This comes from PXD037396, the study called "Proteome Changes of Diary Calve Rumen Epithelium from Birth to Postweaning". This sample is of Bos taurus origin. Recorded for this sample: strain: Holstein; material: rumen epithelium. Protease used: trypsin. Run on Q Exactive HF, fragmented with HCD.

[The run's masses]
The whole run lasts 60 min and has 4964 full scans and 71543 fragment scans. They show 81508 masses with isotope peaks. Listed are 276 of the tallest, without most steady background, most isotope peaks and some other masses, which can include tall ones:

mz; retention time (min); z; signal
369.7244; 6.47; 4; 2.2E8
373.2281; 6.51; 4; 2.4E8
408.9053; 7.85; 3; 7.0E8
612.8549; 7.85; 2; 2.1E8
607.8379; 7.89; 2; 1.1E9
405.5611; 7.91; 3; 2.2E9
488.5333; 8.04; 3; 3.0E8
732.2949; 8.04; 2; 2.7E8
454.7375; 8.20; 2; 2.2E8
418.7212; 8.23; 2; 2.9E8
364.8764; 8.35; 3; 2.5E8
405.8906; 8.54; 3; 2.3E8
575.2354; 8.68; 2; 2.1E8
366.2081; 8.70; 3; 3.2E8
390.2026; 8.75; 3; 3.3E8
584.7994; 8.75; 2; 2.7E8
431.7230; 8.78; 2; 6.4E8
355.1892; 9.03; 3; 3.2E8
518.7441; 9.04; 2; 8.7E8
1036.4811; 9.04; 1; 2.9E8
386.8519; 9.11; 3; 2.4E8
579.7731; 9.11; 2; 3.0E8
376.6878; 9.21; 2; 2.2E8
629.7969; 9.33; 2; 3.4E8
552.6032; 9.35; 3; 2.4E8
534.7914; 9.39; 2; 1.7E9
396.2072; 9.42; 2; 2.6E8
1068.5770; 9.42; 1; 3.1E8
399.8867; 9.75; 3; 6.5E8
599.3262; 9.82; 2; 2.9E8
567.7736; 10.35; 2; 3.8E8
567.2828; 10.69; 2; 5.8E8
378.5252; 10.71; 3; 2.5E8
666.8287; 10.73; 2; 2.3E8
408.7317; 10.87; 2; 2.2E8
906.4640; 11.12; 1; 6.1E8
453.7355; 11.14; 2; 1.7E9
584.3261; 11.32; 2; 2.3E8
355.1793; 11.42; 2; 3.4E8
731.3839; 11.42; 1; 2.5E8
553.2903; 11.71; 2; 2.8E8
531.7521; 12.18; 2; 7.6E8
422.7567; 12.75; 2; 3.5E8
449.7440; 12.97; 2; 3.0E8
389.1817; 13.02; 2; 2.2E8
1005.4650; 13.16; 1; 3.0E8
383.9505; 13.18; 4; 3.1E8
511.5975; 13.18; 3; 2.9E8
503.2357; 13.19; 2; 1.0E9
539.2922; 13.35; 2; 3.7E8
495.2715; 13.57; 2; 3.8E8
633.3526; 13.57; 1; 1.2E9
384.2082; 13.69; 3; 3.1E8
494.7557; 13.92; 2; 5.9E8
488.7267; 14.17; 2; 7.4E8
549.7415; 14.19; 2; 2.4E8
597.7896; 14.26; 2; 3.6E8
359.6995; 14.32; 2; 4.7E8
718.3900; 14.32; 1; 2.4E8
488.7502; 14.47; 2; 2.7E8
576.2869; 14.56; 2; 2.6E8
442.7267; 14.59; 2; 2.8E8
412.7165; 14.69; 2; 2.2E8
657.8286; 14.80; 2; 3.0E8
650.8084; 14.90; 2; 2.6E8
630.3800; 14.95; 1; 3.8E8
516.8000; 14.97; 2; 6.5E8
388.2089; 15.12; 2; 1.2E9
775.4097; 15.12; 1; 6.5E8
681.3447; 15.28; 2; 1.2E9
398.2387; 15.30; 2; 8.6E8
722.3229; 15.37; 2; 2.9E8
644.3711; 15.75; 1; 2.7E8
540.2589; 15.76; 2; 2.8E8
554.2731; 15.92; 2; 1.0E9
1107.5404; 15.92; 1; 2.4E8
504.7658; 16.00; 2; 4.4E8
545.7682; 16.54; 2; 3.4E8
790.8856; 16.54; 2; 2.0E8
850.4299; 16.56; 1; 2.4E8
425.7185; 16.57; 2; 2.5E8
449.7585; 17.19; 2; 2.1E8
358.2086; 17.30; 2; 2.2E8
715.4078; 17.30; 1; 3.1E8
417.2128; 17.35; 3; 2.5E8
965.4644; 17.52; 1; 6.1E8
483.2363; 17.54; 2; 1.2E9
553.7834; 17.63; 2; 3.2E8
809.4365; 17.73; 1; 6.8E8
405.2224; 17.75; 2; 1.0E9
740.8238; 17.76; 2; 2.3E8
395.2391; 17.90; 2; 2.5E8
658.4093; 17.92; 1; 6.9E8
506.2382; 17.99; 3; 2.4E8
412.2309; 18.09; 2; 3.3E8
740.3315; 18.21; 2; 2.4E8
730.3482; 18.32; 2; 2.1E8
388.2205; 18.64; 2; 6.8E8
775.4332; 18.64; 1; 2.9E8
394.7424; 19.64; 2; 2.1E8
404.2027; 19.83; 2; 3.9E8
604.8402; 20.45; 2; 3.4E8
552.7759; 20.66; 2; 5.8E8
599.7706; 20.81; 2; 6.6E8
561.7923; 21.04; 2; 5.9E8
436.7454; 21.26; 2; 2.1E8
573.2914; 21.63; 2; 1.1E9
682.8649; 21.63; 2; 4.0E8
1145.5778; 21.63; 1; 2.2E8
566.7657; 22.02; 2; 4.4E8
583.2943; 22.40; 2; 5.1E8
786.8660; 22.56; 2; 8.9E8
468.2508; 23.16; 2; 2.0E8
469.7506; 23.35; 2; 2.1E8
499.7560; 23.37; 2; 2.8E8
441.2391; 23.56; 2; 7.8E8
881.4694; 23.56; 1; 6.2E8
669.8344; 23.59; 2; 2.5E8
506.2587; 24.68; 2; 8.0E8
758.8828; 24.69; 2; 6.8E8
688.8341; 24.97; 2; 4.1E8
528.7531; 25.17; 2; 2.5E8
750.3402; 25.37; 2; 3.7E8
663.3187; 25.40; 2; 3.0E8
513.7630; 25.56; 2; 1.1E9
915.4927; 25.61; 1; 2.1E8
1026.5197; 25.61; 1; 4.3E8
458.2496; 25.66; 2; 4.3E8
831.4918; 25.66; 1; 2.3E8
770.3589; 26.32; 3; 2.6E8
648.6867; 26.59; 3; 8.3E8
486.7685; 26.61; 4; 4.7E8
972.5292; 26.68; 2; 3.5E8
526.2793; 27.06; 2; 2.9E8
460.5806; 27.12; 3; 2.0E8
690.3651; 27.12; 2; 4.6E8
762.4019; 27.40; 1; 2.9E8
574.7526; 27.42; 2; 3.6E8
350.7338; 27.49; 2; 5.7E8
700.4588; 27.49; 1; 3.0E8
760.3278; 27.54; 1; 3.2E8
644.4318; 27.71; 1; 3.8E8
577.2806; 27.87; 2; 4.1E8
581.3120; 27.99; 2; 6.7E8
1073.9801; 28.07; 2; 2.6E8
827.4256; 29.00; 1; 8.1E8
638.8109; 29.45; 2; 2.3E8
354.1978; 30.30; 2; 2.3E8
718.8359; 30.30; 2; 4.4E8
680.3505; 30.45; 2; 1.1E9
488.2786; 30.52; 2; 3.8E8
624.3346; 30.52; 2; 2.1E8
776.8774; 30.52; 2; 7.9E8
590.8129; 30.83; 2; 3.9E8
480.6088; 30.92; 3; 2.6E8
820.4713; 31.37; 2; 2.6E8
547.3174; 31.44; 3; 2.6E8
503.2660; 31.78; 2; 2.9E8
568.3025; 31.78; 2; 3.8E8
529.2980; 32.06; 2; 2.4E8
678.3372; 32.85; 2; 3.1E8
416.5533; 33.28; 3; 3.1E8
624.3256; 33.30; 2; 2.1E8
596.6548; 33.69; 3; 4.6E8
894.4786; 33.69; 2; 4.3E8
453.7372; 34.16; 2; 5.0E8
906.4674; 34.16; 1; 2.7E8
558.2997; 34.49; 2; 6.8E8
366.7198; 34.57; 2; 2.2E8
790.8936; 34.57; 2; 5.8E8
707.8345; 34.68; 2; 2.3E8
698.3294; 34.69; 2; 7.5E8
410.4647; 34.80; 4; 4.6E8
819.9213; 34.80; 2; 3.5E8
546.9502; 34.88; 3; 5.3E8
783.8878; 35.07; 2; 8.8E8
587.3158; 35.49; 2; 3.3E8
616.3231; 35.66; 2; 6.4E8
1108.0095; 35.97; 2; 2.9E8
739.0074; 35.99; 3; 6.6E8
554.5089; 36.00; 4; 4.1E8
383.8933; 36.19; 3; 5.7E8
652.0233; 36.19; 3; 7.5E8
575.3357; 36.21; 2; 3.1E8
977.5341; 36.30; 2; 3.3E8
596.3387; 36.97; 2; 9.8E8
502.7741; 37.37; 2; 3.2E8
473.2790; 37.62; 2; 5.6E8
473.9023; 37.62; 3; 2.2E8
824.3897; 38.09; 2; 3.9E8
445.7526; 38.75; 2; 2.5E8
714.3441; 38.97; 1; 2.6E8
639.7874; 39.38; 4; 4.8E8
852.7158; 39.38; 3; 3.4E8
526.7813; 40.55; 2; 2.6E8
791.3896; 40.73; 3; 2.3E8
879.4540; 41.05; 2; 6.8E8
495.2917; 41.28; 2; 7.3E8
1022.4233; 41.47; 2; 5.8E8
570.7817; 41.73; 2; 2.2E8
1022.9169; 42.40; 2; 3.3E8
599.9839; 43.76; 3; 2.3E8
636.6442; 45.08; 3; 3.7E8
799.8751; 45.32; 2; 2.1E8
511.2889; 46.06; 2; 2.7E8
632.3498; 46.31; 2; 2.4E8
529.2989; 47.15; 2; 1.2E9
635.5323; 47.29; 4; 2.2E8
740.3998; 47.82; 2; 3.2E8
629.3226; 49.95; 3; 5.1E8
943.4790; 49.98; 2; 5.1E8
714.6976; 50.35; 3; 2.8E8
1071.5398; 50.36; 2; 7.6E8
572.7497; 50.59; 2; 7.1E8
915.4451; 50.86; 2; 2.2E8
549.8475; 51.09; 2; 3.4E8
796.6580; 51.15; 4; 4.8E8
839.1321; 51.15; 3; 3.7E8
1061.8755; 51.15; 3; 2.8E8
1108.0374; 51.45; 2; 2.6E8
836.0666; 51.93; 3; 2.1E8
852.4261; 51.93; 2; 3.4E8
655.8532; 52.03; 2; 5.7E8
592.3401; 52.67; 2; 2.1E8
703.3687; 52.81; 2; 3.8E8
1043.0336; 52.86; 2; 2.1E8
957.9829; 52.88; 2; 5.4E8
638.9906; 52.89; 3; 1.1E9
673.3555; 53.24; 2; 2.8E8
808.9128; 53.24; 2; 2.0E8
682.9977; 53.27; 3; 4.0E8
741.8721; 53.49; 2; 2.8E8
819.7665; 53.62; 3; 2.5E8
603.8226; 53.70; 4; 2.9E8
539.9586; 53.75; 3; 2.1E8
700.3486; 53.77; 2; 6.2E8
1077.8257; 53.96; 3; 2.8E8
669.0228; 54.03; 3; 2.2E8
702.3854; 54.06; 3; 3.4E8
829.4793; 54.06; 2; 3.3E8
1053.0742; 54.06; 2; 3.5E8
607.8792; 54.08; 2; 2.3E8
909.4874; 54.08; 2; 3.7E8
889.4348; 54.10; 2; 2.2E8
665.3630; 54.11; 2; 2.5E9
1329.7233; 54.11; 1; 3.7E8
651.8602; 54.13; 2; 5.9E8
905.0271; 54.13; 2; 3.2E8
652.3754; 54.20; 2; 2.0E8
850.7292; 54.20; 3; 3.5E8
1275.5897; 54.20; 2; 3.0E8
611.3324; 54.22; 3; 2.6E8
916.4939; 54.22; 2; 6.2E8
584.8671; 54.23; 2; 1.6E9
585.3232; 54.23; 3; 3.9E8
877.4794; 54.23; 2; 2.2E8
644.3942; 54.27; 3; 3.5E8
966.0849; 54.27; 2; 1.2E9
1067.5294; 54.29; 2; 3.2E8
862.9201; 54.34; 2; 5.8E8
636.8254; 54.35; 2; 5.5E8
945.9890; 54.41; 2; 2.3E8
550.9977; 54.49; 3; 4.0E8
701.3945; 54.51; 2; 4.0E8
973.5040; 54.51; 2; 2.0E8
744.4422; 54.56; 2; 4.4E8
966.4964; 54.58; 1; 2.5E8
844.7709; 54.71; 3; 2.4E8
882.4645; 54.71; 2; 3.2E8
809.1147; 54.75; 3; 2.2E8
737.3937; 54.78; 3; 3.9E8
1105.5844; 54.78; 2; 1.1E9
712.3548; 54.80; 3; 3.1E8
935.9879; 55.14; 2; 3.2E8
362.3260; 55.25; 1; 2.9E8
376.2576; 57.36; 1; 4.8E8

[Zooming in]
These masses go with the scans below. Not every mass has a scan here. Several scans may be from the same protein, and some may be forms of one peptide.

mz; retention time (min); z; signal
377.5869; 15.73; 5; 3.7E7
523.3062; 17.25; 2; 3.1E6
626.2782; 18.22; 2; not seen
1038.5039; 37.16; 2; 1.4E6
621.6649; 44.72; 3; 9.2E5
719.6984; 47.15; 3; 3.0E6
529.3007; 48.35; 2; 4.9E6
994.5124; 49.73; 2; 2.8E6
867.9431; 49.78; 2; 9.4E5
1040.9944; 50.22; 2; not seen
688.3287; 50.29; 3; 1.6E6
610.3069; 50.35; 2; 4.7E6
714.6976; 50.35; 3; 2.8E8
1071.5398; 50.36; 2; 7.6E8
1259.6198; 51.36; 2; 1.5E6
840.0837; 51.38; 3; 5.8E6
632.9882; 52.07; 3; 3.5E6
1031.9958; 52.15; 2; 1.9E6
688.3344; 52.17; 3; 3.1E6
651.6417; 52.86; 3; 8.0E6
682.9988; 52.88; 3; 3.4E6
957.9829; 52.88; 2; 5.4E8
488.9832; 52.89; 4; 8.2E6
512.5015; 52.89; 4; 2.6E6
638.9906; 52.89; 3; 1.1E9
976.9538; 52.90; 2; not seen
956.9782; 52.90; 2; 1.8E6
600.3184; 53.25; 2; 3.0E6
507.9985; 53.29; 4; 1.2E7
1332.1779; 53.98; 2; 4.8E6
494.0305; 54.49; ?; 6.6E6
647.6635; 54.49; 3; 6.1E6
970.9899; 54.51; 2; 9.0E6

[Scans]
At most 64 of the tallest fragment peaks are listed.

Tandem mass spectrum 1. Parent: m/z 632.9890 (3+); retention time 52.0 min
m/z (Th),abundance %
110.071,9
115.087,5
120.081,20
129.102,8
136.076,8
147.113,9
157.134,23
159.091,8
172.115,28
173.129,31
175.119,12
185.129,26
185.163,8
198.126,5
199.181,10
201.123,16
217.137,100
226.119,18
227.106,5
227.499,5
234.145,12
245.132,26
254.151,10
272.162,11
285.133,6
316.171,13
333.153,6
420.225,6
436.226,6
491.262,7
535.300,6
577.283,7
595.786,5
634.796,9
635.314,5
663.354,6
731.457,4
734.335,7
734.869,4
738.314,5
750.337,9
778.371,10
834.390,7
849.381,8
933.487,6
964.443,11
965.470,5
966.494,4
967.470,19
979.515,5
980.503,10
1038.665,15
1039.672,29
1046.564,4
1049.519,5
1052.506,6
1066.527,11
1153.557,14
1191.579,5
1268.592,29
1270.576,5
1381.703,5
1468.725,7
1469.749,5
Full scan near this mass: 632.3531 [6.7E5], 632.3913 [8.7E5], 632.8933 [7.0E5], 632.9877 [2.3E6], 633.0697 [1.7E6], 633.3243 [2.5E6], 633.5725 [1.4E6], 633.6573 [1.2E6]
Assignment: MIALSIDSVED[-18.0106]HLAWSK
Confidence: 0.60
Competing matches: MIALSIDSVE[-18.0106]DHLAWSK (0.25); something else (0.15)
From: Peroxiredoxin-6 (PRDX6, O77834)
Peak assignments, taking the likeliest candidate: 147.113 y1+ +K, 234.145 y2+ +S, 420.225 y3+ +W, 491.262 y4+ +A, 967.470 y8+, 1066.527 y9+ +V, 1153.557 y10+ +S, 577.283 y10++, 1268.592 y11+ +D, 634.796 y11++, 1468.725 y13+ +SI, 734.869 y13++, 245.132 b2+ +MI, 316.171 b3+ +A, 129.102 y1-H2O+, 1049.519 y9-NH3+, 217.137 a2+, 254.151 int(ALS-H2O), 272.162 int(ALS), 110.071 imm. H, 159.091 imm. W

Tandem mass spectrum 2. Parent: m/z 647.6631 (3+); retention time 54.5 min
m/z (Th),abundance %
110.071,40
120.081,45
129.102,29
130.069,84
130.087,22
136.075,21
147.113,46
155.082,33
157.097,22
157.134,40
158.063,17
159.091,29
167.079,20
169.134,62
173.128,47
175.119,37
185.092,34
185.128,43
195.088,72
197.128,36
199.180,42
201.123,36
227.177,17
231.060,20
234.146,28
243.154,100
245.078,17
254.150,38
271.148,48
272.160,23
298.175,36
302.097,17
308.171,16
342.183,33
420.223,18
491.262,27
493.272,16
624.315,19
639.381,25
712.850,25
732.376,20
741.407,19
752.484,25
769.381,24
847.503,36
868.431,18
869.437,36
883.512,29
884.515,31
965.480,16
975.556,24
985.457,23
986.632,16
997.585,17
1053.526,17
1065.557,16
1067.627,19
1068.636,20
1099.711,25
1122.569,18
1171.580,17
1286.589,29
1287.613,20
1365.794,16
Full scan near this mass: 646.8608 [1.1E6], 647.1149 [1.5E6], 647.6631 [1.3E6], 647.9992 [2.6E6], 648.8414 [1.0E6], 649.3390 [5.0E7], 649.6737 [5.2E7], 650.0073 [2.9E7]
Assignment: [+26.0157]-MIALSIDSVEDHLAWSK
Confidence: 0.90
From: Peroxiredoxin-6 (PRDX6, O77834)
Peak assignments: 147.113 y1+ +K, 234.146 y2+ +S, 420.223 y3+ +W, 491.262 y4+ +A, 741.407 y6+ +HL, 985.457 y8+ +ED, 1171.580 y10+ +SV, 1286.589 y11+ +D, 158.063 b1+ +[+26.0157]-M, 271.148 b2+ +I, 342.183 b3+ +A, 129.102 y1-H2O+, 130.087 y1-NH3+, 130.069 a1+, 243.154 a2+, 254.150 int(ALS-H2O), 272.160 int(ALS), 110.071 imm. H, 159.091 imm. W

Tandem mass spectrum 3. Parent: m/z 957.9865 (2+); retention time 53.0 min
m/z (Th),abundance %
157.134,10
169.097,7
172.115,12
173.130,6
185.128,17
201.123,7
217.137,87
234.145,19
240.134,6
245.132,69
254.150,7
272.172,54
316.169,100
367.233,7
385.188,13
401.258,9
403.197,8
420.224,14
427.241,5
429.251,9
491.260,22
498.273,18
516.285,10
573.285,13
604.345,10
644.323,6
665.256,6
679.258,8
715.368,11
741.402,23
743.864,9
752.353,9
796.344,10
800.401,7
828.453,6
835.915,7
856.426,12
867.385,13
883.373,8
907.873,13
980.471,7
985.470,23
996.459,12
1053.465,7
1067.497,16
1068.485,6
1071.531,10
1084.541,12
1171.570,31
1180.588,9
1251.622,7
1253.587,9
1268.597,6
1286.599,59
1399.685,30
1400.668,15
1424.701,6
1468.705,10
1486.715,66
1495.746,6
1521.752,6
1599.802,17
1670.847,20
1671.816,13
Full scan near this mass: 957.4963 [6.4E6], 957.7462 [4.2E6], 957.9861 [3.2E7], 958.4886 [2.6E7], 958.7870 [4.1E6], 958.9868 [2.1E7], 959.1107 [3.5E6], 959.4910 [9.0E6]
Against scan 2, this peptide measures about 26.01 Da lighter. The peaks in common include that scan's y2+, y3+, y4+, y6+, y8+, y10+ and y11+. Shifted by that mass: scan 2's b2+ to 245.132, b3+ to 316.169.
Assignment: MIALSIDSVEDHLAWSK
Confidence: 0.99
From: Peroxiredoxin-6 (PRDX6, O77834)
Peak assignments: 234.145 y2+ +SK, 420.224 y3+ +W, 491.260 y4+ +A, 604.345 y5+ +L, 741.402 y6+ +H, 856.426 y7+ +D, 985.470 y8+ +E, 1084.541 y9+ +V, 1171.570 y10+ +S, 1286.599 y11+ +D, 1399.685 y12+ +I, 1486.715 y13+ +S, 743.864 y13++, 1599.802 y14+ +L, 800.401 y14++, 1670.847 y15+ +A, 835.915 y15++, 245.132 b2+ +MI, 316.169 b3+ +A, 429.251 b4+ +L, 516.285 b5+ +S, 1424.701 b13+, 1495.746 b14+ +A, 403.197 y3-NH3+, 1268.597 y11-H2O+, 1468.705 y13-H2O+, 498.273 b5-H2O+, 217.137 a2+, 401.258 a4+, 157.134 int(IA-CO), 173.130 int(LS-CO), 185.128 int(IA), 201.123 int(LS)

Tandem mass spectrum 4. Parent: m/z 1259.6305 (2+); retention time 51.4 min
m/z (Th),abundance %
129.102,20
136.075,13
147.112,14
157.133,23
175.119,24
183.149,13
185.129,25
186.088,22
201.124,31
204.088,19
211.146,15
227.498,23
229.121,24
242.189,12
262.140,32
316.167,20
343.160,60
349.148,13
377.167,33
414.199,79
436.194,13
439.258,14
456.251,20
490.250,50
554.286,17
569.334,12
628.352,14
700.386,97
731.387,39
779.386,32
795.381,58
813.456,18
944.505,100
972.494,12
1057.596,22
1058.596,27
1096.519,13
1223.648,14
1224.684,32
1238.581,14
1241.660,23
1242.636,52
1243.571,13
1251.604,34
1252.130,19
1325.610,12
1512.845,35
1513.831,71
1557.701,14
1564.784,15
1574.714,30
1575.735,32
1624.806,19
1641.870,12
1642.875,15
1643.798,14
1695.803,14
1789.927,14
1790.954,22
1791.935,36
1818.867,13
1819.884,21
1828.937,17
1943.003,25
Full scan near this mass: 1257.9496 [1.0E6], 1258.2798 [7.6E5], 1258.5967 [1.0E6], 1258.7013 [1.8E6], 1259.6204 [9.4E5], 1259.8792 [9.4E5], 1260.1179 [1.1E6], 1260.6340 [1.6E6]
Assignment: DINAYNGEEPTEKLPFPIIDDK
Confidence: 0.90
From: Peroxiredoxin-6 (PRDX6, O77834)
Peak assignments: 147.112 y1+ +K, 262.140 y2+ +D, 377.167 y3+ +D, 490.250 y4+ +I, 700.386 y6+ +PI, 944.505 y8+ +PF, 1057.596 y9+ +L, 1512.845 y13+, 1641.870 y14+ +E, 229.121 b2+ +DI, 343.160 b3+ +N, 414.199 b4+ +A, 1574.714 b14+, 1818.867 b16+ +PF, 129.102 y1-H2O+, 1557.701 b14-NH3+, 201.124 a2+, 349.148 int(NAY), 439.258 int(PIID), 136.075 imm. Y, 1058.596 y9+ 13C, 1642.875 y14+ 13C, 1819.884 b16+ 13C

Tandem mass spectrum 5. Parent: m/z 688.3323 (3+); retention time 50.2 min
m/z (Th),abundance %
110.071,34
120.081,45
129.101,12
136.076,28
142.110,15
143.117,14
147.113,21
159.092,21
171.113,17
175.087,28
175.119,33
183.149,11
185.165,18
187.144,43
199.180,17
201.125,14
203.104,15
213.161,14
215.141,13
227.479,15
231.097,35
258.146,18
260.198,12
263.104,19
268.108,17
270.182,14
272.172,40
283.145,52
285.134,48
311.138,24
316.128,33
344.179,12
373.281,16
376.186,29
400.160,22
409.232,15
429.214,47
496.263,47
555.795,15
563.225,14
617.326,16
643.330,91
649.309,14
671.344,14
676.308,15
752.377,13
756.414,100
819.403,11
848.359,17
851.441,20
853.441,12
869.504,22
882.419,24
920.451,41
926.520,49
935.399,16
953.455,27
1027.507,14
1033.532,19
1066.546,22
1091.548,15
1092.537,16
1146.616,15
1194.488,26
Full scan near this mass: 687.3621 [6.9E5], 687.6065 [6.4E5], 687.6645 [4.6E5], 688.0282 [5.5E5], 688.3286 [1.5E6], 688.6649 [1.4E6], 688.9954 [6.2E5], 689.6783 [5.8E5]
Assignment: FHDYLGDSW[+15.9949]GILFSHPR
Confidence: 0.90
From: Peroxiredoxin-6 (PRDX6, O77834)
Peak assignments: 175.119 y1+ +R, 272.172 y2+ +P, 409.232 y3+ +H, 496.263 y4+ +S, 643.330 y5+ +F, 756.414 y6+ +L, 869.504 y7+ +I, 926.520 y8+ +G, 285.134 b2+ +FH, 400.160 b3+ +D, 563.225 b4+ +Y, 676.308 b5+ +L, 848.359 b7+ +GD, 935.399 b8+ +S, 1194.488 b10+ +W[+15.9949]G, 555.795 y9-H2O++, 143.117 int(LG-CO), 171.113 int(LG), 110.071 imm. H, 120.081 imm. F, 136.076 imm. Y, 159.092 imm. W

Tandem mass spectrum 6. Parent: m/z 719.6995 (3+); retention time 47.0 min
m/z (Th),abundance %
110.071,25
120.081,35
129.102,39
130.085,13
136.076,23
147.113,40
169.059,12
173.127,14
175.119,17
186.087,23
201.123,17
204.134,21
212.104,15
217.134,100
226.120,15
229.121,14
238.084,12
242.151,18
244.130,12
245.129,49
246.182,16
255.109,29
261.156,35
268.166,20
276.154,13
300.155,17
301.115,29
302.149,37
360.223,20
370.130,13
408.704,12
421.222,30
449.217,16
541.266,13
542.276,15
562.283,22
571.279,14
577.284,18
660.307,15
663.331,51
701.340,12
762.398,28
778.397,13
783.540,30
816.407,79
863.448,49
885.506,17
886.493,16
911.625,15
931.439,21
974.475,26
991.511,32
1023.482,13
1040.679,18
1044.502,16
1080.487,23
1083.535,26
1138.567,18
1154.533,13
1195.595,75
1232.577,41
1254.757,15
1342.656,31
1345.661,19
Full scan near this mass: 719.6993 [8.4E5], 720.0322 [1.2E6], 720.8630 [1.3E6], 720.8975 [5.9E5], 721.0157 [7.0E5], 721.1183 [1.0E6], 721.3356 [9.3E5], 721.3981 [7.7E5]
Assignment: NR[+0.9840]DLAIQLGMLDPAEKDEK
Confidence: 0.85
Competing matches: something else (0.15)
From: Peroxiredoxin-6 (PRDX6, O77834)
Peak assignments: 147.113 y1+ +K, 276.154 y2+ +E, 816.407 y7+, 408.704 y7++, 931.439 y8+ +D, 1044.502 y9+ +L, 1232.577 y11+ +GM, 1345.661 y12+ +L, 571.279 b5+, 129.102 y1-H2O+, 130.085 y1-NH3+, 701.340 y6-H2O+, 255.109 b2-NH3+, 370.130 b3-NH3+, 300.155 int(DLA), 302.149 int(LGM)

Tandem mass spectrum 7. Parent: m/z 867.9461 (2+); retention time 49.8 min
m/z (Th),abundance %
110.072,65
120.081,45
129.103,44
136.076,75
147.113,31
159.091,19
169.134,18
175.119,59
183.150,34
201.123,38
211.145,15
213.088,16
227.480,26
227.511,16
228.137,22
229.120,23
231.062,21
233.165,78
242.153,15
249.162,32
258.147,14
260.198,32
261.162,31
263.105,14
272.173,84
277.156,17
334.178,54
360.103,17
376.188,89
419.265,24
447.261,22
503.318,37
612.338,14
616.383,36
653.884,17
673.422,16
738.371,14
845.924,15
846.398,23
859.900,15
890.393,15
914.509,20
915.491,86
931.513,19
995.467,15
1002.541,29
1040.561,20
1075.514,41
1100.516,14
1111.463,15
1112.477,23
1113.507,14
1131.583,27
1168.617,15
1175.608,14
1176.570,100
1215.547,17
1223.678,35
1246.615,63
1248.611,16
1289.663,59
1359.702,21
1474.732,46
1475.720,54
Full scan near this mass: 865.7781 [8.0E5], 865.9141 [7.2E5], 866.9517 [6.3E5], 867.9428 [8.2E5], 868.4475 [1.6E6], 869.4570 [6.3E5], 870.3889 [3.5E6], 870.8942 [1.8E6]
Assignment: IFDIDEAEEGIKDLK
Confidence: 0.99
From: Eukaryotic translation initiation factor 2 subunit 2 (EIF2S2, Q5E9D0)
Peak assignments: 147.113 y1+ +K, 260.198 y2+ +L, 503.318 y4+ +KD, 673.422 y6+ +GI, 931.513 y8+ +EE, 1002.541 y9+ +A, 1131.583 y10+ +E, 1246.615 y11+ +D, 1359.702 y12+ +I, 1474.732 y13+ +D, 261.162 b2+ +IF, 376.188 b3+ +D, 129.103 y1-H2O+, 233.165 a2+, 120.081 imm. F

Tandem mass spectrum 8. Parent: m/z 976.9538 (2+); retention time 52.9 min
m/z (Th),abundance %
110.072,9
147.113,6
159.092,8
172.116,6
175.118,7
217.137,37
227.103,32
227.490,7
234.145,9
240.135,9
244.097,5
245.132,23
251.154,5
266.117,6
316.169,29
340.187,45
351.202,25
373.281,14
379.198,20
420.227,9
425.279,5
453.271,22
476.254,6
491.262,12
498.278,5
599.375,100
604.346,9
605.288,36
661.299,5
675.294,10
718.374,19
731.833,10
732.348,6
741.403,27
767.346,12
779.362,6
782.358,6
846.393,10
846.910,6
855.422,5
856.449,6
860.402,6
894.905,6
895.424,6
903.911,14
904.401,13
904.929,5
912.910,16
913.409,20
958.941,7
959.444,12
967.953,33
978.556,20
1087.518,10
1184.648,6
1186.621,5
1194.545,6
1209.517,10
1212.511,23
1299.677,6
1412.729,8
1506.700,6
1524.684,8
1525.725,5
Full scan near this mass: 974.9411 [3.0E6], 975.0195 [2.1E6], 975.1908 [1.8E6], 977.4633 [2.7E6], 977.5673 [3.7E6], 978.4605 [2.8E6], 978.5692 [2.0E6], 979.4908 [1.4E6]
Relative to scan 3, the neutral mass is about 37.93 Da heavier. Recurring here: scan 3's b2+, b3+, y2+, y3+, y4+, y5+ and y6+. Shifted by that mass: scan 3's y10+ to 1209.517.
Assignment: MIALSIDSVEDHLAWSK with a calcium ion in place of two protons (+37.947 Da) (unlocalised)
Confidence: 0.90
From: Peroxiredoxin-6 (PRDX6, O77834)
Peak assignments: 147.113 y1+ +K, 234.145 y2+ +S, 420.227 y3+ +W, 491.262 y4+ +A, 604.346 y5+ +L, 741.403 y6+ +H, 1209.517 y10+, 1524.684 y13+ +SID, 245.132 b2+ +MI, 316.169 b3+ +A, 1212.511 b11+, 675.294 b12++ +H, 731.833 b13++ +L, 767.346 b14++ +A, 860.402 b15++ +W, 903.911 b16++ +S, 846.393 y15-NH3++, 498.278 b5-H2O+, 894.905 b16-H2O++, 217.137 a2+, 967.953 p-H2O++, 110.072 imm. H, 159.092 imm. W

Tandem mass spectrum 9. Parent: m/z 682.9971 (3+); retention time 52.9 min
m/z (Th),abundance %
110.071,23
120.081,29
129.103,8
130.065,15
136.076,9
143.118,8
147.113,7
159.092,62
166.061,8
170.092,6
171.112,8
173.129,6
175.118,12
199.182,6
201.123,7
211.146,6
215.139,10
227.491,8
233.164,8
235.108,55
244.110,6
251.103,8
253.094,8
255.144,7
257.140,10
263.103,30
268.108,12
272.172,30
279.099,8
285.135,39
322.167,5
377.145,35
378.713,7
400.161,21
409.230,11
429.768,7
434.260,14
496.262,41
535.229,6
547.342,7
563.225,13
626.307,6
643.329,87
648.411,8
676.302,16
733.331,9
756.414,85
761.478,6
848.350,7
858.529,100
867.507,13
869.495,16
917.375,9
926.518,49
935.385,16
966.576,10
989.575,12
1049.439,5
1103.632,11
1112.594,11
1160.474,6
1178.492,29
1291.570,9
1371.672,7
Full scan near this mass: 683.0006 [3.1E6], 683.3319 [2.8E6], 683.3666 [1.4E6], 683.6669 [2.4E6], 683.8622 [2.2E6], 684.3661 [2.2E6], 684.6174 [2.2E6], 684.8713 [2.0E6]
Relative to scan 5, this peptide measures about 16.01 Da lighter. Shared peaks include scan 5's y1+, y2+, y3+, y4+, y5+, y6+, y7+ and y8+. Shifted by that mass: that scan's b10+ to 1178.492.
Assignment: FHDYLGDSWGILFSHPR
Confidence: 0.99
From: Peroxiredoxin-6 (PRDX6, O77834)
Peak assignments: 175.118 y1+ +R, 272.172 y2+ +P, 409.230 y3+ +H, 496.262 y4+ +S, 643.329 y5+ +F, 322.167 y5++, 756.414 y6+ +L, 378.713 y6++, 869.495 y7+ +I, 926.518 y8+ +G, 1112.594 y9+ +W, 1371.672 y12+ +GDS, 285.135 b2+ +FH, 400.161 b3+ +D, 563.225 b4+ +Y, 676.302 b5+ +L, 733.331 b6+ +G, 848.350 b7+ +D, 935.385 b8+ +S, 1178.492 b10+ +WG, 1291.570 b11+ +I, 255.144 y2-NH3+, 626.307 y5-NH3+, 917.375 b8-H2O+, 1160.474 b10-H2O+, 257.140 a2+, 535.229 a4+, 143.118 int(LG-CO), 171.112 int(LG), 235.108 int(FS), 244.110 int(WG), 251.103 int(DY-CO), 253.094 int(HD), 279.099 int(DY), 110.071 imm. H, 120.081 imm. F, 136.076 imm. Y, 159.092 imm. W
Probably mixed in: DFNMPLTISSLK [z=2] - 147.113 y1+, 263.103 b2+, 377.145 b3+, 434.260 y4+, 547.342 y5+, 761.478 y7+, 858.529 y8+

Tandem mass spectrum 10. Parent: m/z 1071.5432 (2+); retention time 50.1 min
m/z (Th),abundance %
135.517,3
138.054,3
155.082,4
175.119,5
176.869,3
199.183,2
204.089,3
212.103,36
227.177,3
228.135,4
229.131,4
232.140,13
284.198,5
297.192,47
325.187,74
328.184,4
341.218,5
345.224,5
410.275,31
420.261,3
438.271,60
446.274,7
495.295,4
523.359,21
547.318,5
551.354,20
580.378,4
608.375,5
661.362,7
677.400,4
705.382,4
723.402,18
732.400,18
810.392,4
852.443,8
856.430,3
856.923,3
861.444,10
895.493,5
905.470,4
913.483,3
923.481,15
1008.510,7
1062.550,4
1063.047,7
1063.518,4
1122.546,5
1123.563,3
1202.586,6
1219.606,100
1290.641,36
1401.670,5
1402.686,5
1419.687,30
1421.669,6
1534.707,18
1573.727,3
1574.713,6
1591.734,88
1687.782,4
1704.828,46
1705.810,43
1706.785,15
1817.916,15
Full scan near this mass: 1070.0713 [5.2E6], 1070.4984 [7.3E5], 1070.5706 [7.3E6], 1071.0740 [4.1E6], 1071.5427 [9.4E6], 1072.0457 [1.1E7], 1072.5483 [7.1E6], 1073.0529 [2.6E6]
Assignment: PGGLLLGDEAPNFEANTTIGR
Confidence: 0.99
From: Peroxiredoxin-6 (PRDX6, O77834)
Peak assignments: 175.119 y1+ +R, 232.140 y2+ +G, 345.224 y3+ +I, 446.274 y4+ +T, 547.318 y5+ +T, 661.362 y6+ +N, 732.400 y7+ +A, 861.444 y8+ +E, 1008.510 y9+ +F, 1122.546 y10+ +N, 1219.606 y11+ +P, 1290.641 y12+ +A, 1419.687 y13+ +E, 1534.707 y14+ +D, 1591.734 y15+ +G, 1704.828 y16+ +L, 1817.916 y17+ +L, 155.082 b2+ +PG, 212.103 b3+ +G, 325.187 b4+ +L, 438.271 b5+ +L, 551.354 b6+ +L, 608.375 b7+ +G, 723.402 b8+ +D, 852.443 b9+ +E, 923.481 b10+ +A, 1202.586 y11-NH3+, 1401.670 y13-H2O+, 1573.727 y15-H2O+, 1574.713 y15-NH3+, 1687.782 y16-NH3+, 420.261 b5-H2O+, 905.470 b10-H2O+, 297.192 a4+, 410.275 a5+, 523.359 a6+, 580.378 a7+, 895.493 a10+, 227.177 int(LL), 228.135 int(GGL), 284.198 int(GLL), 341.218 int(GGLL)

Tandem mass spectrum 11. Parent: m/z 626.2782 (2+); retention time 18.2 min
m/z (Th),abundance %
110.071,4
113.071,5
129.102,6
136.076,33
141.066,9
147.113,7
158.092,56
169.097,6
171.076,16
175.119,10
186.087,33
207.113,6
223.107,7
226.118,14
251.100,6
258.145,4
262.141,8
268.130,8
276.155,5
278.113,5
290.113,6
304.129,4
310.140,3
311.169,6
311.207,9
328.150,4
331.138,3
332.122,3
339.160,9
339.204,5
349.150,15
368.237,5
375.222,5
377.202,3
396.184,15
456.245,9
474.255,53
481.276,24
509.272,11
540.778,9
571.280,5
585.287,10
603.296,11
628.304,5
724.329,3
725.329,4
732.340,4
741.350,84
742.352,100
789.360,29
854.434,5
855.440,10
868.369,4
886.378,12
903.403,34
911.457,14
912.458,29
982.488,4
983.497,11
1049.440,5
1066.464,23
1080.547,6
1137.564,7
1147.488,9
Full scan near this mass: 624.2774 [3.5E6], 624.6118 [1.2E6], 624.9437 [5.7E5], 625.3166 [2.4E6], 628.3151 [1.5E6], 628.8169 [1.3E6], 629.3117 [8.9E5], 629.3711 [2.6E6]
Assignment: NAYNGEEPTEK
Confidence: 0.99
From: Peroxiredoxin-6 (PRDX6, O77834)
Peak assignments: 147.113 y1+ +K, 276.155 y2+ +E, 377.202 y3+ +T, 474.255 y4+ +P, 603.296 y5+ +E, 732.340 y6+ +E, 789.360 y7+ +G, 903.403 y8+ +N, 1066.464 y9+ +Y, 186.087 b2+ +NA, 349.150 b3+ +Y, 129.102 y1-H2O+, 258.145 y2-H2O+, 456.245 y4-H2O+, 585.287 y5-H2O+, 886.378 y8-NH3+, 1049.440 y9-NH3+, 331.138 b3-H2O+, 332.122 b3-NH3+, 158.092 a2+, 278.113 int(YN), 310.140 int(EPT-H2O), 328.150 int(EPT), 136.076 imm. Y

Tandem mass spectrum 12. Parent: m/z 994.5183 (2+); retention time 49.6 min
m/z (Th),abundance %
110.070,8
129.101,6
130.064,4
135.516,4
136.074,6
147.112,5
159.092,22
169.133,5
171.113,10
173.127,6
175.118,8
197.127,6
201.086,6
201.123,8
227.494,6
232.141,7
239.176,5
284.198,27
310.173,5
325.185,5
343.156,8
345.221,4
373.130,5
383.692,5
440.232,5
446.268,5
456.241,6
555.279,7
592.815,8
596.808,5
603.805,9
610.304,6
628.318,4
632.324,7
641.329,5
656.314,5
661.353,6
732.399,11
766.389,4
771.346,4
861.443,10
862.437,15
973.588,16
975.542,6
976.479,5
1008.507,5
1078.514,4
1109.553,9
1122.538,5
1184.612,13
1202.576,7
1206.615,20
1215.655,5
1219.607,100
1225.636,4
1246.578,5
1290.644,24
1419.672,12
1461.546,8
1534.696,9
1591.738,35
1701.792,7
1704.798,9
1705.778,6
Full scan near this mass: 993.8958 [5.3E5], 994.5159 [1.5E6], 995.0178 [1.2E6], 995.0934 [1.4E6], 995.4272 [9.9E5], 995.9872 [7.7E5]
Relative to scan 10, this peptide measures about 154.05 Da lighter. The peaks in common include that scan's y9+, y10+, y11+, y12+, y13+, y14+, y15+ and y16+.
Assignment: GLLLGDEAPNFEANTTIGR
Confidence: 0.90
From: Peroxiredoxin-6 (PRDX6, O77834)
Peak assignments: 175.118 y1+ +R, 232.141 y2+ +G, 345.221 y3+ +I, 446.268 y4+ +T, 661.353 y6+ +NT, 732.399 y7+ +A, 861.443 y8+ +E, 1008.507 y9+ +F, 1122.538 y10+ +N, 1219.607 y11+ +P, 610.304 y11++, 1290.644 y12+ +A, 1419.672 y13+ +E, 1534.696 y14+ +D, 1591.738 y15+ +G, 1704.798 y16+ +L, 171.113 b2+ +GL, 284.198 b3+ +L, 1202.576 y11-NH3+, 1109.553 b11-H2O+, 201.086 int(EA)

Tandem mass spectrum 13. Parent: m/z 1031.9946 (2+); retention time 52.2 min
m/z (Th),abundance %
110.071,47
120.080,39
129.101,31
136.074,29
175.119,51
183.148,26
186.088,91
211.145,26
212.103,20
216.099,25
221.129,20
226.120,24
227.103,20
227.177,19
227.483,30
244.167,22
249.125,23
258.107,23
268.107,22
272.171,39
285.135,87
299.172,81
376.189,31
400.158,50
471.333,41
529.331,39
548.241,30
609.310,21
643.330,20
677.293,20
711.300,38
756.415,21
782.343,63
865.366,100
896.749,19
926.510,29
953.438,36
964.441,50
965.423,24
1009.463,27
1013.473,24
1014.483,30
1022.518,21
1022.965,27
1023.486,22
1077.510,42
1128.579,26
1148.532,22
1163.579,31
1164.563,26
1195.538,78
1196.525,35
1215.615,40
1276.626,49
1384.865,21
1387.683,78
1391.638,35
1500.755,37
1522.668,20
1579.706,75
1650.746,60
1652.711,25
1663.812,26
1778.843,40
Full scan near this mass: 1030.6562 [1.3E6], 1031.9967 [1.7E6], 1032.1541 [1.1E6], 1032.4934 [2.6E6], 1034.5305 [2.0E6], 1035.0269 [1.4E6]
The same neutral mass as scan 5, at another charge, but 2 min later. The peaks in common include scan 5's b2+, b3+, y1+, y2+, y5+, y6+ and y8+.
Assignment: FHDYLGDSW[+15.9949]GILFSHPR
Confidence: 0.90
From: Peroxiredoxin-6 (PRDX6, O77834)
Peak assignments: 175.119 y1+ +R, 272.171 y2+ +P, 643.330 y5+ +FSH, 756.415 y6+ +L, 926.510 y8+ +GI, 1128.579 y9+ +W[+15.9949], 1215.615 y10+ +S, 1387.683 y12+ +GD, 1500.755 y13+ +L, 1663.812 y14+ +Y, 1778.843 y15+ +D, 285.135 b2+ +FH, 400.158 b3+ +D, 1023.486 p-NH3++, 110.071 imm. H, 120.080 imm. F, 136.074 imm. Y

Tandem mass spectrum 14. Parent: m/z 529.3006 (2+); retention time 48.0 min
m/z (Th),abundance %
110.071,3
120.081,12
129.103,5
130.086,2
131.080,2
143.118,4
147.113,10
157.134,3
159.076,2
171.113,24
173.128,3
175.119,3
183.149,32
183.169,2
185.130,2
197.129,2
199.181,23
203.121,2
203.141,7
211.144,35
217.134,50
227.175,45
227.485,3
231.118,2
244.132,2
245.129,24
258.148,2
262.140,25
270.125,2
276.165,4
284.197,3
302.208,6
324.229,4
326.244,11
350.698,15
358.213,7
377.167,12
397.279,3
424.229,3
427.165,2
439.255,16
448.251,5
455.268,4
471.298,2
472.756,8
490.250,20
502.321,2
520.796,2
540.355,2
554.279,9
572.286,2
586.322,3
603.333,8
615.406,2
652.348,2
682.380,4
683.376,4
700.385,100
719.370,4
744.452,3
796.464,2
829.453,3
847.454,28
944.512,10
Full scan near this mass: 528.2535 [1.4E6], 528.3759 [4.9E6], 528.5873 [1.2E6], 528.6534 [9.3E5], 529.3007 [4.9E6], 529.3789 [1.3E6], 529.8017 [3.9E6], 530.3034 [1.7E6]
Compared with scan 4, this peptide measures about 1460.66 Da lighter. Shared peaks include scan 4's y1+, y2+, y3+, y4+, y6+ and y8+. Shifted by that mass: that scan's b16+ to 358.213 (b3+ here).
Assignment: LPFPIIDDK
Confidence: 0.99
From: Peroxiredoxin-6 (PRDX6, O77834)
Peak assignments: 147.113 y1+ +K, 262.140 y2+ +D, 377.167 y3+ +D, 490.250 y4+ +I, 603.333 y5+ +I, 700.385 y6+ +P, 350.698 y6++, 847.454 y7+ +F, 424.229 y7++, 944.512 y8+ +P, 472.756 y8++, 211.144 b2+ +LP, 358.213 b3+ +F, 455.268 b4+ +P, 796.464 b7+ +IID, 129.103 y1-H2O+, 130.086 y1-NH3+, 244.132 y2-H2O+, 682.380 y6-H2O+, 829.453 y7-H2O+, 183.149 a2+, 199.181 int(II-CO), 217.134 int(PF-CO), 227.175 int(II), 245.129 int(PF), 324.229 int(PII), 439.255 int(PIID), 471.298 int(FPII), 554.279 int(PIIDD), 683.376 int(PFPIID), 120.081 imm. F

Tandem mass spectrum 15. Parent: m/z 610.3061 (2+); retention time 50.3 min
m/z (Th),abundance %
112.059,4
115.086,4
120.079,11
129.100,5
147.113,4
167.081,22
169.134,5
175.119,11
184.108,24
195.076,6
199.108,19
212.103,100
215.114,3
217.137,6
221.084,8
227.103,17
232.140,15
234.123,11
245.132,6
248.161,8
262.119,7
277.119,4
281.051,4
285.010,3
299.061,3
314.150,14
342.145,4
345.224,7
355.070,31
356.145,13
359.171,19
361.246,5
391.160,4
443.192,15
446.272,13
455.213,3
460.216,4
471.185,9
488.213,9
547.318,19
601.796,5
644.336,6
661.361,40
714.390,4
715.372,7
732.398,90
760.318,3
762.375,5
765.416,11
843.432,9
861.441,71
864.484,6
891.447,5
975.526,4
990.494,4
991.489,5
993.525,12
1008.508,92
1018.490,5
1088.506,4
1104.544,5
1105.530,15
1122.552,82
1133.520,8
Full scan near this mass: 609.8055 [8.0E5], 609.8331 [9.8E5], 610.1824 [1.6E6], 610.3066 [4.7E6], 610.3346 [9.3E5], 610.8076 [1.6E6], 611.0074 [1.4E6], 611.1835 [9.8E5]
Relative to scan 12, the neutral mass is about 768.42 Da lighter. Shared peaks include that scan's y2+, y3+, y4+, y6+, y7+, y8+, y9+ and y10+.
Assignment: PNFEANTTIGR
Confidence: 0.99
From: Peroxiredoxin-6 (PRDX6, O77834)
Peak assignments: 175.119 y1+ +R, 232.140 y2+ +G, 345.224 y3+ +I, 446.272 y4+ +T, 547.318 y5+ +T, 661.361 y6+ +N, 732.398 y7+ +A, 861.441 y8+ +E, 1008.508 y9+ +F, 1122.552 y10+ +N, 212.103 b2+ +PN, 359.171 b3+ +F, 488.213 b4+ +E, 215.114 y2-NH3+, 644.336 y6-NH3+, 714.390 y7-H2O+, 715.372 y7-NH3+, 843.432 y8-H2O+, 990.494 y9-H2O+, 991.489 y9-NH3+, 1104.544 y10-H2O+, 1105.530 y10-NH3+, 195.076 b2-NH3+, 342.145 b3-NH3+, 471.185 b4-NH3+, 184.108 a2+, 460.216 a4+, 601.796 p-NH3++, 234.123 int(NF-CO), 262.119 int(NF), 277.119 int(FE), 391.160 int(NFE), 120.079 imm. F

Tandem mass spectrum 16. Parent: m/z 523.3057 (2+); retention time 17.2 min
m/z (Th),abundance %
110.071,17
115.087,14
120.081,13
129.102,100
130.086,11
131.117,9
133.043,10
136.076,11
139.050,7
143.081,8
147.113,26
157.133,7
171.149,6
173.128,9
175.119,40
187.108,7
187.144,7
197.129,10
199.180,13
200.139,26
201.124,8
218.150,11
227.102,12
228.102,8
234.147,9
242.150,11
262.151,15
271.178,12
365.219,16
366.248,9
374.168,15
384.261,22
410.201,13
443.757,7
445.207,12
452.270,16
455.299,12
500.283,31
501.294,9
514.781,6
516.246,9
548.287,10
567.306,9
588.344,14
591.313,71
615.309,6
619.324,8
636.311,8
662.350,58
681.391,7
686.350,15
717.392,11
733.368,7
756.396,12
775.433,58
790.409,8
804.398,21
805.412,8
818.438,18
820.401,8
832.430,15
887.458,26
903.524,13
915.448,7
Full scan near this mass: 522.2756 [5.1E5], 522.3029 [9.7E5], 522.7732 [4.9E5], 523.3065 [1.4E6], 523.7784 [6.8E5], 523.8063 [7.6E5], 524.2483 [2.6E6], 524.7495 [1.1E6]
Assignment: AAKLAPEFAK
Confidence: 0.99
From: Peroxiredoxin-6 (PRDX6, O77834)
Peak assignments: 147.113 y1+ +K, 218.150 y2+ +A, 365.219 y3+ +F, 591.313 y5+ +PE, 662.350 y6+ +A, 775.433 y7+ +L, 903.524 y8+ +K, 452.270 y8++, 143.081 b2+ +AA, 271.178 b3+ +K, 384.261 b4+ +L, 455.299 b5+ +A, 681.391 b7+ +PE, 129.102 y1-H2O+, 130.086 y1-NH3+, 200.139 y2-H2O+, 201.124 y2-NH3+, 443.757 y8-NH3++, 366.248 b4-H2O+, 115.087 a2+, 374.168 int(PEF), 445.207 int(APEF), 120.081 imm. F

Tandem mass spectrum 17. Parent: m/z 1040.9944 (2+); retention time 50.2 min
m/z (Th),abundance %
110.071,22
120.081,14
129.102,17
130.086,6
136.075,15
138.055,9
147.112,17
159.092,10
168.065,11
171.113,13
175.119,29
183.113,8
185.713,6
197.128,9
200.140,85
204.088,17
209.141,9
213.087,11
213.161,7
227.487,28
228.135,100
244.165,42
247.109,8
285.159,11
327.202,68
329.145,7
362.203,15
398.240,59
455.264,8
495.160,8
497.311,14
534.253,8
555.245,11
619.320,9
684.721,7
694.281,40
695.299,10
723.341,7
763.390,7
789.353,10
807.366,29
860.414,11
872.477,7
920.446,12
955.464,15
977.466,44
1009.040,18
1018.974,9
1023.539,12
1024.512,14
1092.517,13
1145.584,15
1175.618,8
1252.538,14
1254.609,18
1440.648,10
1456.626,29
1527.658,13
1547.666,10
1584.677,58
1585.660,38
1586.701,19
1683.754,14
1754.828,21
Assignment: NIVAVGAGFC[+57.0215]DGLLC[+57.0215]GDNTK
Confidence: 0.99
From: Glycerol-3-phosphate dehydrogenase [NAD(+)] (GPD1L, A6QQR7)
Peak assignments: 147.112 y1+ +K, 362.203 y3+ +NT, 534.253 y5+ +GD, 694.281 y6+ +C[+57.0215], 807.366 y7+ +L, 920.446 y8+ +L, 977.466 y9+ +G, 1092.517 y10+ +D, 1252.538 y11+ +C[+57.0215], 1456.626 y13+ +GF, 1527.658 y14+ +A, 1584.677 y15+ +G, 1683.754 y16+ +V, 228.135 b2+ +NI, 327.202 b3+ +V, 398.240 b4+ +A, 497.311 b5+ +V, 129.102 y1-H2O+, 130.086 y1-NH3+, 789.353 y7-H2O+, 200.140 a2+, 171.113 int(VA), 213.161 int(IV), 120.081 imm. F

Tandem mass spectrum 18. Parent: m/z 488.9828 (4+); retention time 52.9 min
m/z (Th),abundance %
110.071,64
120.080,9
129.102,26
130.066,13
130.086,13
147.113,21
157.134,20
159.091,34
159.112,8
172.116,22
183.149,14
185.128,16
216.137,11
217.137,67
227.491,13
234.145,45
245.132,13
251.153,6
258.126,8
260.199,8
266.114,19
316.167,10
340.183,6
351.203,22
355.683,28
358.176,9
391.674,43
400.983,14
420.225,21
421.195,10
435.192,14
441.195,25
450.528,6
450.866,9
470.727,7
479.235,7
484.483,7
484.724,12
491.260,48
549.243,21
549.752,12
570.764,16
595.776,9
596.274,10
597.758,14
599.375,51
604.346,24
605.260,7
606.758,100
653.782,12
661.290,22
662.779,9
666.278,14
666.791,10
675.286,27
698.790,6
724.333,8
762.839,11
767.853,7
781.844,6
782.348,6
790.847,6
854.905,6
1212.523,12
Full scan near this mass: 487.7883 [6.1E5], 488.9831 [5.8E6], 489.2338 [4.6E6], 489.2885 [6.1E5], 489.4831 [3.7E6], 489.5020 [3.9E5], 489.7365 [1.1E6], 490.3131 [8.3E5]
The same neutral mass as scan 8, in a different charge state and at about the same time. A modification may sit on another residue here, which would move the fragments between the two sites. Recurring here: scan 8's b3+, b11+, b12++, y1+, y2+, y3+, y4+ and y5+.
Assignment: MIALSIDSVEDHLAWSK, carrying a calcium ion in place of two protons (+37.947 Da) at an undetermined site
Confidence: 0.90
From: Peroxiredoxin-6 (PRDX6, O77834)
Peak assignments: 147.113 y1+ +K, 234.145 y2+ +S, 420.225 y3+ +W, 491.260 y4+ +A, 604.346 y5+ +L, 662.779 y11++, 762.839 y13++ +SI, 854.905 y15++ +AL, 245.132 b2+ +MI, 316.167 b3+ +A, 782.348 b7+, 1212.523 b11+, 675.286 b12++ +H, 129.102 y1-H2O+, 130.086 y1-NH3+, 216.137 y2-H2O+, 653.782 y11-H2O++, 666.278 b12-H2O++, 217.137 a2+, 484.483 p-H2O++++, 484.724 p-NH3++++, 157.134 int(IA-CO), 185.128 int(IA), 258.126 int(AW), 110.071 imm. H, 159.091 imm. W

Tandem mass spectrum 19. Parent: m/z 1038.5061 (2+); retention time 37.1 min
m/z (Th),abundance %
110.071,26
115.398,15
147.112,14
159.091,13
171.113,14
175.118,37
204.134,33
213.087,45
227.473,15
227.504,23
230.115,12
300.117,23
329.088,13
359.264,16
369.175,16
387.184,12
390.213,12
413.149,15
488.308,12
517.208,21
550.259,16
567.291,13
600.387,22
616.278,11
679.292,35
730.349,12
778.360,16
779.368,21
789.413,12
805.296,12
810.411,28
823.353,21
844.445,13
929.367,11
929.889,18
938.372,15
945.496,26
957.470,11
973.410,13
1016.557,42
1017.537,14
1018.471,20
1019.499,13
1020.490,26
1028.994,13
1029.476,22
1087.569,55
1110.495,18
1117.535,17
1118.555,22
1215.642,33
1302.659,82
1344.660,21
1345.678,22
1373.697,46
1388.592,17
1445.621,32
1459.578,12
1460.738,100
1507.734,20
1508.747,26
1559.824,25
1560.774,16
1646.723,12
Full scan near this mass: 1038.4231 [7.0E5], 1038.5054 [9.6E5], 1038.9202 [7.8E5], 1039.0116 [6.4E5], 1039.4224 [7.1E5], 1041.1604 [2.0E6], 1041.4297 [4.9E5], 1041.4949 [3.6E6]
Assignment: AVEGC[+57.0215]VSASQAATEDAQLLR
Confidence: 0.99
From: Talin 1 (TLN1, A0AAA9RW41)
Peak assignments: 175.118 y1+ +R, 600.387 y5+, 844.445 y7+ +ED, 945.496 y8+ +T, 1016.557 y9+ +A, 1087.569 y10+ +A, 1215.642 y11+ +Q, 1302.659 y12+ +S, 1373.697 y13+ +A, 1460.738 y14+ +S, 1559.824 y15+ +V, 171.113 b2+ +AV, 517.208 b5+ +EGC[+57.0215], 616.278 b6+ +V, 1459.578 b15-NH3+

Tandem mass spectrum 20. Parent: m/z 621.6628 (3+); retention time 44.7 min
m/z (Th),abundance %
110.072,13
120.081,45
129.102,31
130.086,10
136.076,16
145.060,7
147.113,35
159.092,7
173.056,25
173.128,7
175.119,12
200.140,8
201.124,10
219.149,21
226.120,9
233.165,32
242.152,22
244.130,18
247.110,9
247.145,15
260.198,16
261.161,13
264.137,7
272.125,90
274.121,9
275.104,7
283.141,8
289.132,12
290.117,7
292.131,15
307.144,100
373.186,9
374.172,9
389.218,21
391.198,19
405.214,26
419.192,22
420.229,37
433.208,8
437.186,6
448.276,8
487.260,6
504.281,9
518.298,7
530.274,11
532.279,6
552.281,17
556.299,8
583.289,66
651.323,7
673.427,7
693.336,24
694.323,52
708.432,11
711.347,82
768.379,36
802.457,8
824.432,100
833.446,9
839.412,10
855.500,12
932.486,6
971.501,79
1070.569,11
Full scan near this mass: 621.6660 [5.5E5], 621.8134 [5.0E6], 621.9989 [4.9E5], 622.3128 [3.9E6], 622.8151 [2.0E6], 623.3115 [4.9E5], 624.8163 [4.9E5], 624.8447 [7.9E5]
Relative to scan 7, this peptide measures about 128.09 Da heavier. Shared peaks include that scan's y1+, y2+ and y6+. Moved by the same mass: scan 7's b3+ to 504.281 (b4+ here).
Assignment: KIFDIDEAEEGIKDLK
Confidence: 0.90
From: Eukaryotic translation initiation factor 2 subunit 2 (EIF2S2, Q5E9D0)
Peak assignments: 147.113 y1+ +K, 260.198 y2+ +L, 673.427 y6+, 802.457 y7+ +E, 504.281 b4+, 932.486 b8+, 129.102 y1-H2O+, 130.086 y1-NH3+, 487.260 b4-NH3+, 244.130 b4-NH3++, 120.081 imm. F

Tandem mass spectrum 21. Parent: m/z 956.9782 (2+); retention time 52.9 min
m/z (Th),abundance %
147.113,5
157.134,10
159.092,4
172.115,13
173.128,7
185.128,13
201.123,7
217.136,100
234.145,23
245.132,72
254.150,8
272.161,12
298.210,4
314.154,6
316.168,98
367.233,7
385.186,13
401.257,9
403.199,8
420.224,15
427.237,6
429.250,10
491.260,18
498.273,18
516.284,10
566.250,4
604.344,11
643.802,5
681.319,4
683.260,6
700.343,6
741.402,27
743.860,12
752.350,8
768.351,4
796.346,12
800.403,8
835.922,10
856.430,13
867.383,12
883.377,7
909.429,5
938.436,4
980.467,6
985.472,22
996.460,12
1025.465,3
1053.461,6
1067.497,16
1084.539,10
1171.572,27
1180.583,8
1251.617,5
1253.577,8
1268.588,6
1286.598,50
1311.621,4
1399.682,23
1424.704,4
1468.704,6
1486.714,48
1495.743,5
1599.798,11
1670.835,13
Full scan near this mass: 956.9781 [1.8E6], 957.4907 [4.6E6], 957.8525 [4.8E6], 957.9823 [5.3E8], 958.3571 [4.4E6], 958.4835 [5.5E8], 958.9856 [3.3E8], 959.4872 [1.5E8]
Assignment: none found

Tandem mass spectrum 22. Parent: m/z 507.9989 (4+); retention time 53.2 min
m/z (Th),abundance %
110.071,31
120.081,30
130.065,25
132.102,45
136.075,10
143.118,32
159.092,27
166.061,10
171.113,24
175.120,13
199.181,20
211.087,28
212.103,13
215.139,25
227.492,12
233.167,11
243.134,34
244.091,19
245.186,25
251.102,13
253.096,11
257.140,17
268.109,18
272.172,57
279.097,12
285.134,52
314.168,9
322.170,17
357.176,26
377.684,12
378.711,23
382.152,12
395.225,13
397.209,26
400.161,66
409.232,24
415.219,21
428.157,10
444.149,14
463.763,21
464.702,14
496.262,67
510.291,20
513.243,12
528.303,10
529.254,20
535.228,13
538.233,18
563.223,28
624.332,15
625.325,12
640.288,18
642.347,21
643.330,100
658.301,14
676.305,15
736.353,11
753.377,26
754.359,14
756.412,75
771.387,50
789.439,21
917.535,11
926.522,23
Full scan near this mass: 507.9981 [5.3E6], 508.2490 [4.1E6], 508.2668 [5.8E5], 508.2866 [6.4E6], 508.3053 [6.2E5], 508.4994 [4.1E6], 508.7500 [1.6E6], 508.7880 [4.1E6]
Assignment: FHDYLGD[-18.0106]SWGILFSHPR
Confidence: 0.50
Competing matches: FHDYLGDS[-18.0106]WGILFSHPR (0.35); something else (0.15)
From: Peroxiredoxin-6 (PRDX6, O77834)
Peak assignments, taking the likeliest candidate: 175.120 y1+ +R, 272.172 y2+ +P, 409.232 y3+ +H, 496.262 y4+ +S, 643.330 y5+ +F, 322.170 y5++, 756.412 y6+ +L, 378.711 y6++, 926.522 y8+ +GI, 463.763 y8++, 285.134 b2+ +FH, 400.161 b3+ +D, 563.223 b4+ +Y, 676.305 b5+ +L, 625.325 y5-H2O+, 382.152 b3-H2O+, 658.301 b5-H2O+, 257.140 a2+, 535.228 a4+, 143.118 int(LG-CO), 171.113 int(LG), 251.102 int(DY-CO), 279.097 int(DY), 428.157 int(GD[-18.0106]SW), 110.071 imm. H, 120.081 imm. F, 136.075 imm. Y, 159.092 imm. W

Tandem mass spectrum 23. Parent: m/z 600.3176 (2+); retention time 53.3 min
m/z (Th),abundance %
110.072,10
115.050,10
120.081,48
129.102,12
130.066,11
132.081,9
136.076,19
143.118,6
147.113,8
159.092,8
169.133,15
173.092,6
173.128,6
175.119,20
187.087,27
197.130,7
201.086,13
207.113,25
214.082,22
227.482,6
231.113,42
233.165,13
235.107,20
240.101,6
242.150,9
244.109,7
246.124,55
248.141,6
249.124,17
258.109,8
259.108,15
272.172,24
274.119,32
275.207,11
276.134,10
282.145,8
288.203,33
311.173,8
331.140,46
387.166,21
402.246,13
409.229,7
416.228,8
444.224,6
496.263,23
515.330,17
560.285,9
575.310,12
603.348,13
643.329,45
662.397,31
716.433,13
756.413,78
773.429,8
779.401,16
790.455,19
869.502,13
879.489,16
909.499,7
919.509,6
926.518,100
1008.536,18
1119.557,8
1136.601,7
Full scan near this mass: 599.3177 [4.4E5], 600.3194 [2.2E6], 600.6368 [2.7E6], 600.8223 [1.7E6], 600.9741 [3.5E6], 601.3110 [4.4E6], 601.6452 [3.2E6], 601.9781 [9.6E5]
Compared with scan 9, this peptide measures about 847.35 Da lighter. Recurring here: scan 9's y1+, y2+, y3+, y4+, y5+, y6+, y7+ and y8+. Moved by the same mass: that scan's b10+ to 331.140 (b3+ here), b11+ to 444.224 (b4+ here).
Assignment: SWGILFSHPR
Confidence: 0.99
From: Peroxiredoxin-6 (PRDX6, O77834)
Peak assignments: 175.119 y1+ +R, 272.172 y2+ +P, 409.229 y3+ +H, 496.263 y4+ +S, 643.329 y5+ +F, 756.413 y6+ +L, 869.502 y7+ +I, 926.518 y8+ +G, 274.119 b2+ +SW, 331.140 b3+ +G, 444.224 b4+ +I, 909.499 y8-NH3+, 246.124 a2+, 416.228 a4+, 207.113 int(FS-CO), 235.107 int(FS), 244.109 int(WG), 110.072 imm. H, 120.081 imm. F, 159.092 imm. W

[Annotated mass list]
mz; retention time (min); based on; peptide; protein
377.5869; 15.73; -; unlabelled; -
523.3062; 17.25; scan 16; AAKLAPEFAK; PRDX6
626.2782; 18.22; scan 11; NAYNGEEPTEK; PRDX6
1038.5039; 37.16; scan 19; AVEGC[+57.0215]VSASQAATEDAQLLR; TLN1
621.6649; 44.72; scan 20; KIFDIDEAEEGIKDLK; EIF2S2
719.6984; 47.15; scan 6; NR[+0.9840]DLAIQLGMLDPAEKDEK; PRDX6
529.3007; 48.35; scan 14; LPFPIIDDK; PRDX6
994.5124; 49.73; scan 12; GLLLGDEAPNFEANTTIGR; PRDX6
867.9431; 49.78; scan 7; IFDIDEAEEGIKDLK; EIF2S2
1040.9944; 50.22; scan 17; NIVAVGAGFC[+57.0215]DGLLC[+57.0215]GDNTK; GPD1L
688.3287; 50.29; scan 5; FHDYLGDSW[+15.9949]GILFSHPR; PRDX6
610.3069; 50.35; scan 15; PNFEANTTIGR; PRDX6
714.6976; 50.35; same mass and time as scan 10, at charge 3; PGGLLLGDEAPNFEANTTIGR; PRDX6
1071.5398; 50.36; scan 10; PGGLLLGDEAPNFEANTTIGR; PRDX6
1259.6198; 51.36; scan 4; DINAYNGEEPTEKLPFPIIDDK; PRDX6
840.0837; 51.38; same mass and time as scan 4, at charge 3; DINAYNGEEPTEKLPFPIIDDK; PRDX6
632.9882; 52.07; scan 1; MIALSIDSVED[-18.0106]HLAWSK (site uncertain); PRDX6
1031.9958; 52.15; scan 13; FHDYLGDSW[+15.9949]GILFSHPR; PRDX6
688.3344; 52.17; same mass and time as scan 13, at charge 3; FHDYLGDSW[+15.9949]GILFSHPR; PRDX6
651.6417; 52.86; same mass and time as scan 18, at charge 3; MIALSIDSVEDHLAWSK, carrying a calcium ion in place of two protons (+37.947 Da) at an undetermined site; PRDX6
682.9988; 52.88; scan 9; FHDYLGDSWGILFSHPR; PRDX6
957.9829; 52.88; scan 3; MIALSIDSVEDHLAWSK; PRDX6
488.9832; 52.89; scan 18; MIALSIDSVEDHLAWSK with a calcium ion in place of two protons (+37.947 Da); the site is not settled; PRDX6
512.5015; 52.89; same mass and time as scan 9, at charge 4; FHDYLGDSWGILFSHPR; PRDX6
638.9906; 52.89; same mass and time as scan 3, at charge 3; MIALSIDSVEDHLAWSK; PRDX6
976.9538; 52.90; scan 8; MIALSIDSVEDHLAWSK + a calcium ion in place of two protons (+37.947 Da) (site open); PRDX6
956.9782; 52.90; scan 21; unlabelled; -
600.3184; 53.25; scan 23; SWGILFSHPR; PRDX6
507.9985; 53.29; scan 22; FHDYLGD[-18.0106]SWGILFSHPR (site uncertain); PRDX6
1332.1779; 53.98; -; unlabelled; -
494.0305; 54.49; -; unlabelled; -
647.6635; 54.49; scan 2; [+26.0157]-MIALSIDSVEDHLAWSK; PRDX6
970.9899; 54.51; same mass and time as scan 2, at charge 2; [+26.0157]-MIALSIDSVEDHLAWSK; PRDX6

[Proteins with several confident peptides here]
- Scans 1, 2, 3, 4, 5, 6, 8, 9, 10, 11, 12, 13, 14, 15, 16, 18, 22 and 23: 11 peptides of Peroxiredoxin-6 (PRDX6, O77834). These scans cover residues 2-22, 25-41, 54-63 and 68-125 of its 224 residues.
- Scans 7 and 20: 2 peptides of Eukaryotic translation initiation factor 2 subunit 2 (EIF2S2, Q5E9D0). These scans cover residues 87-102 of its 333 residues.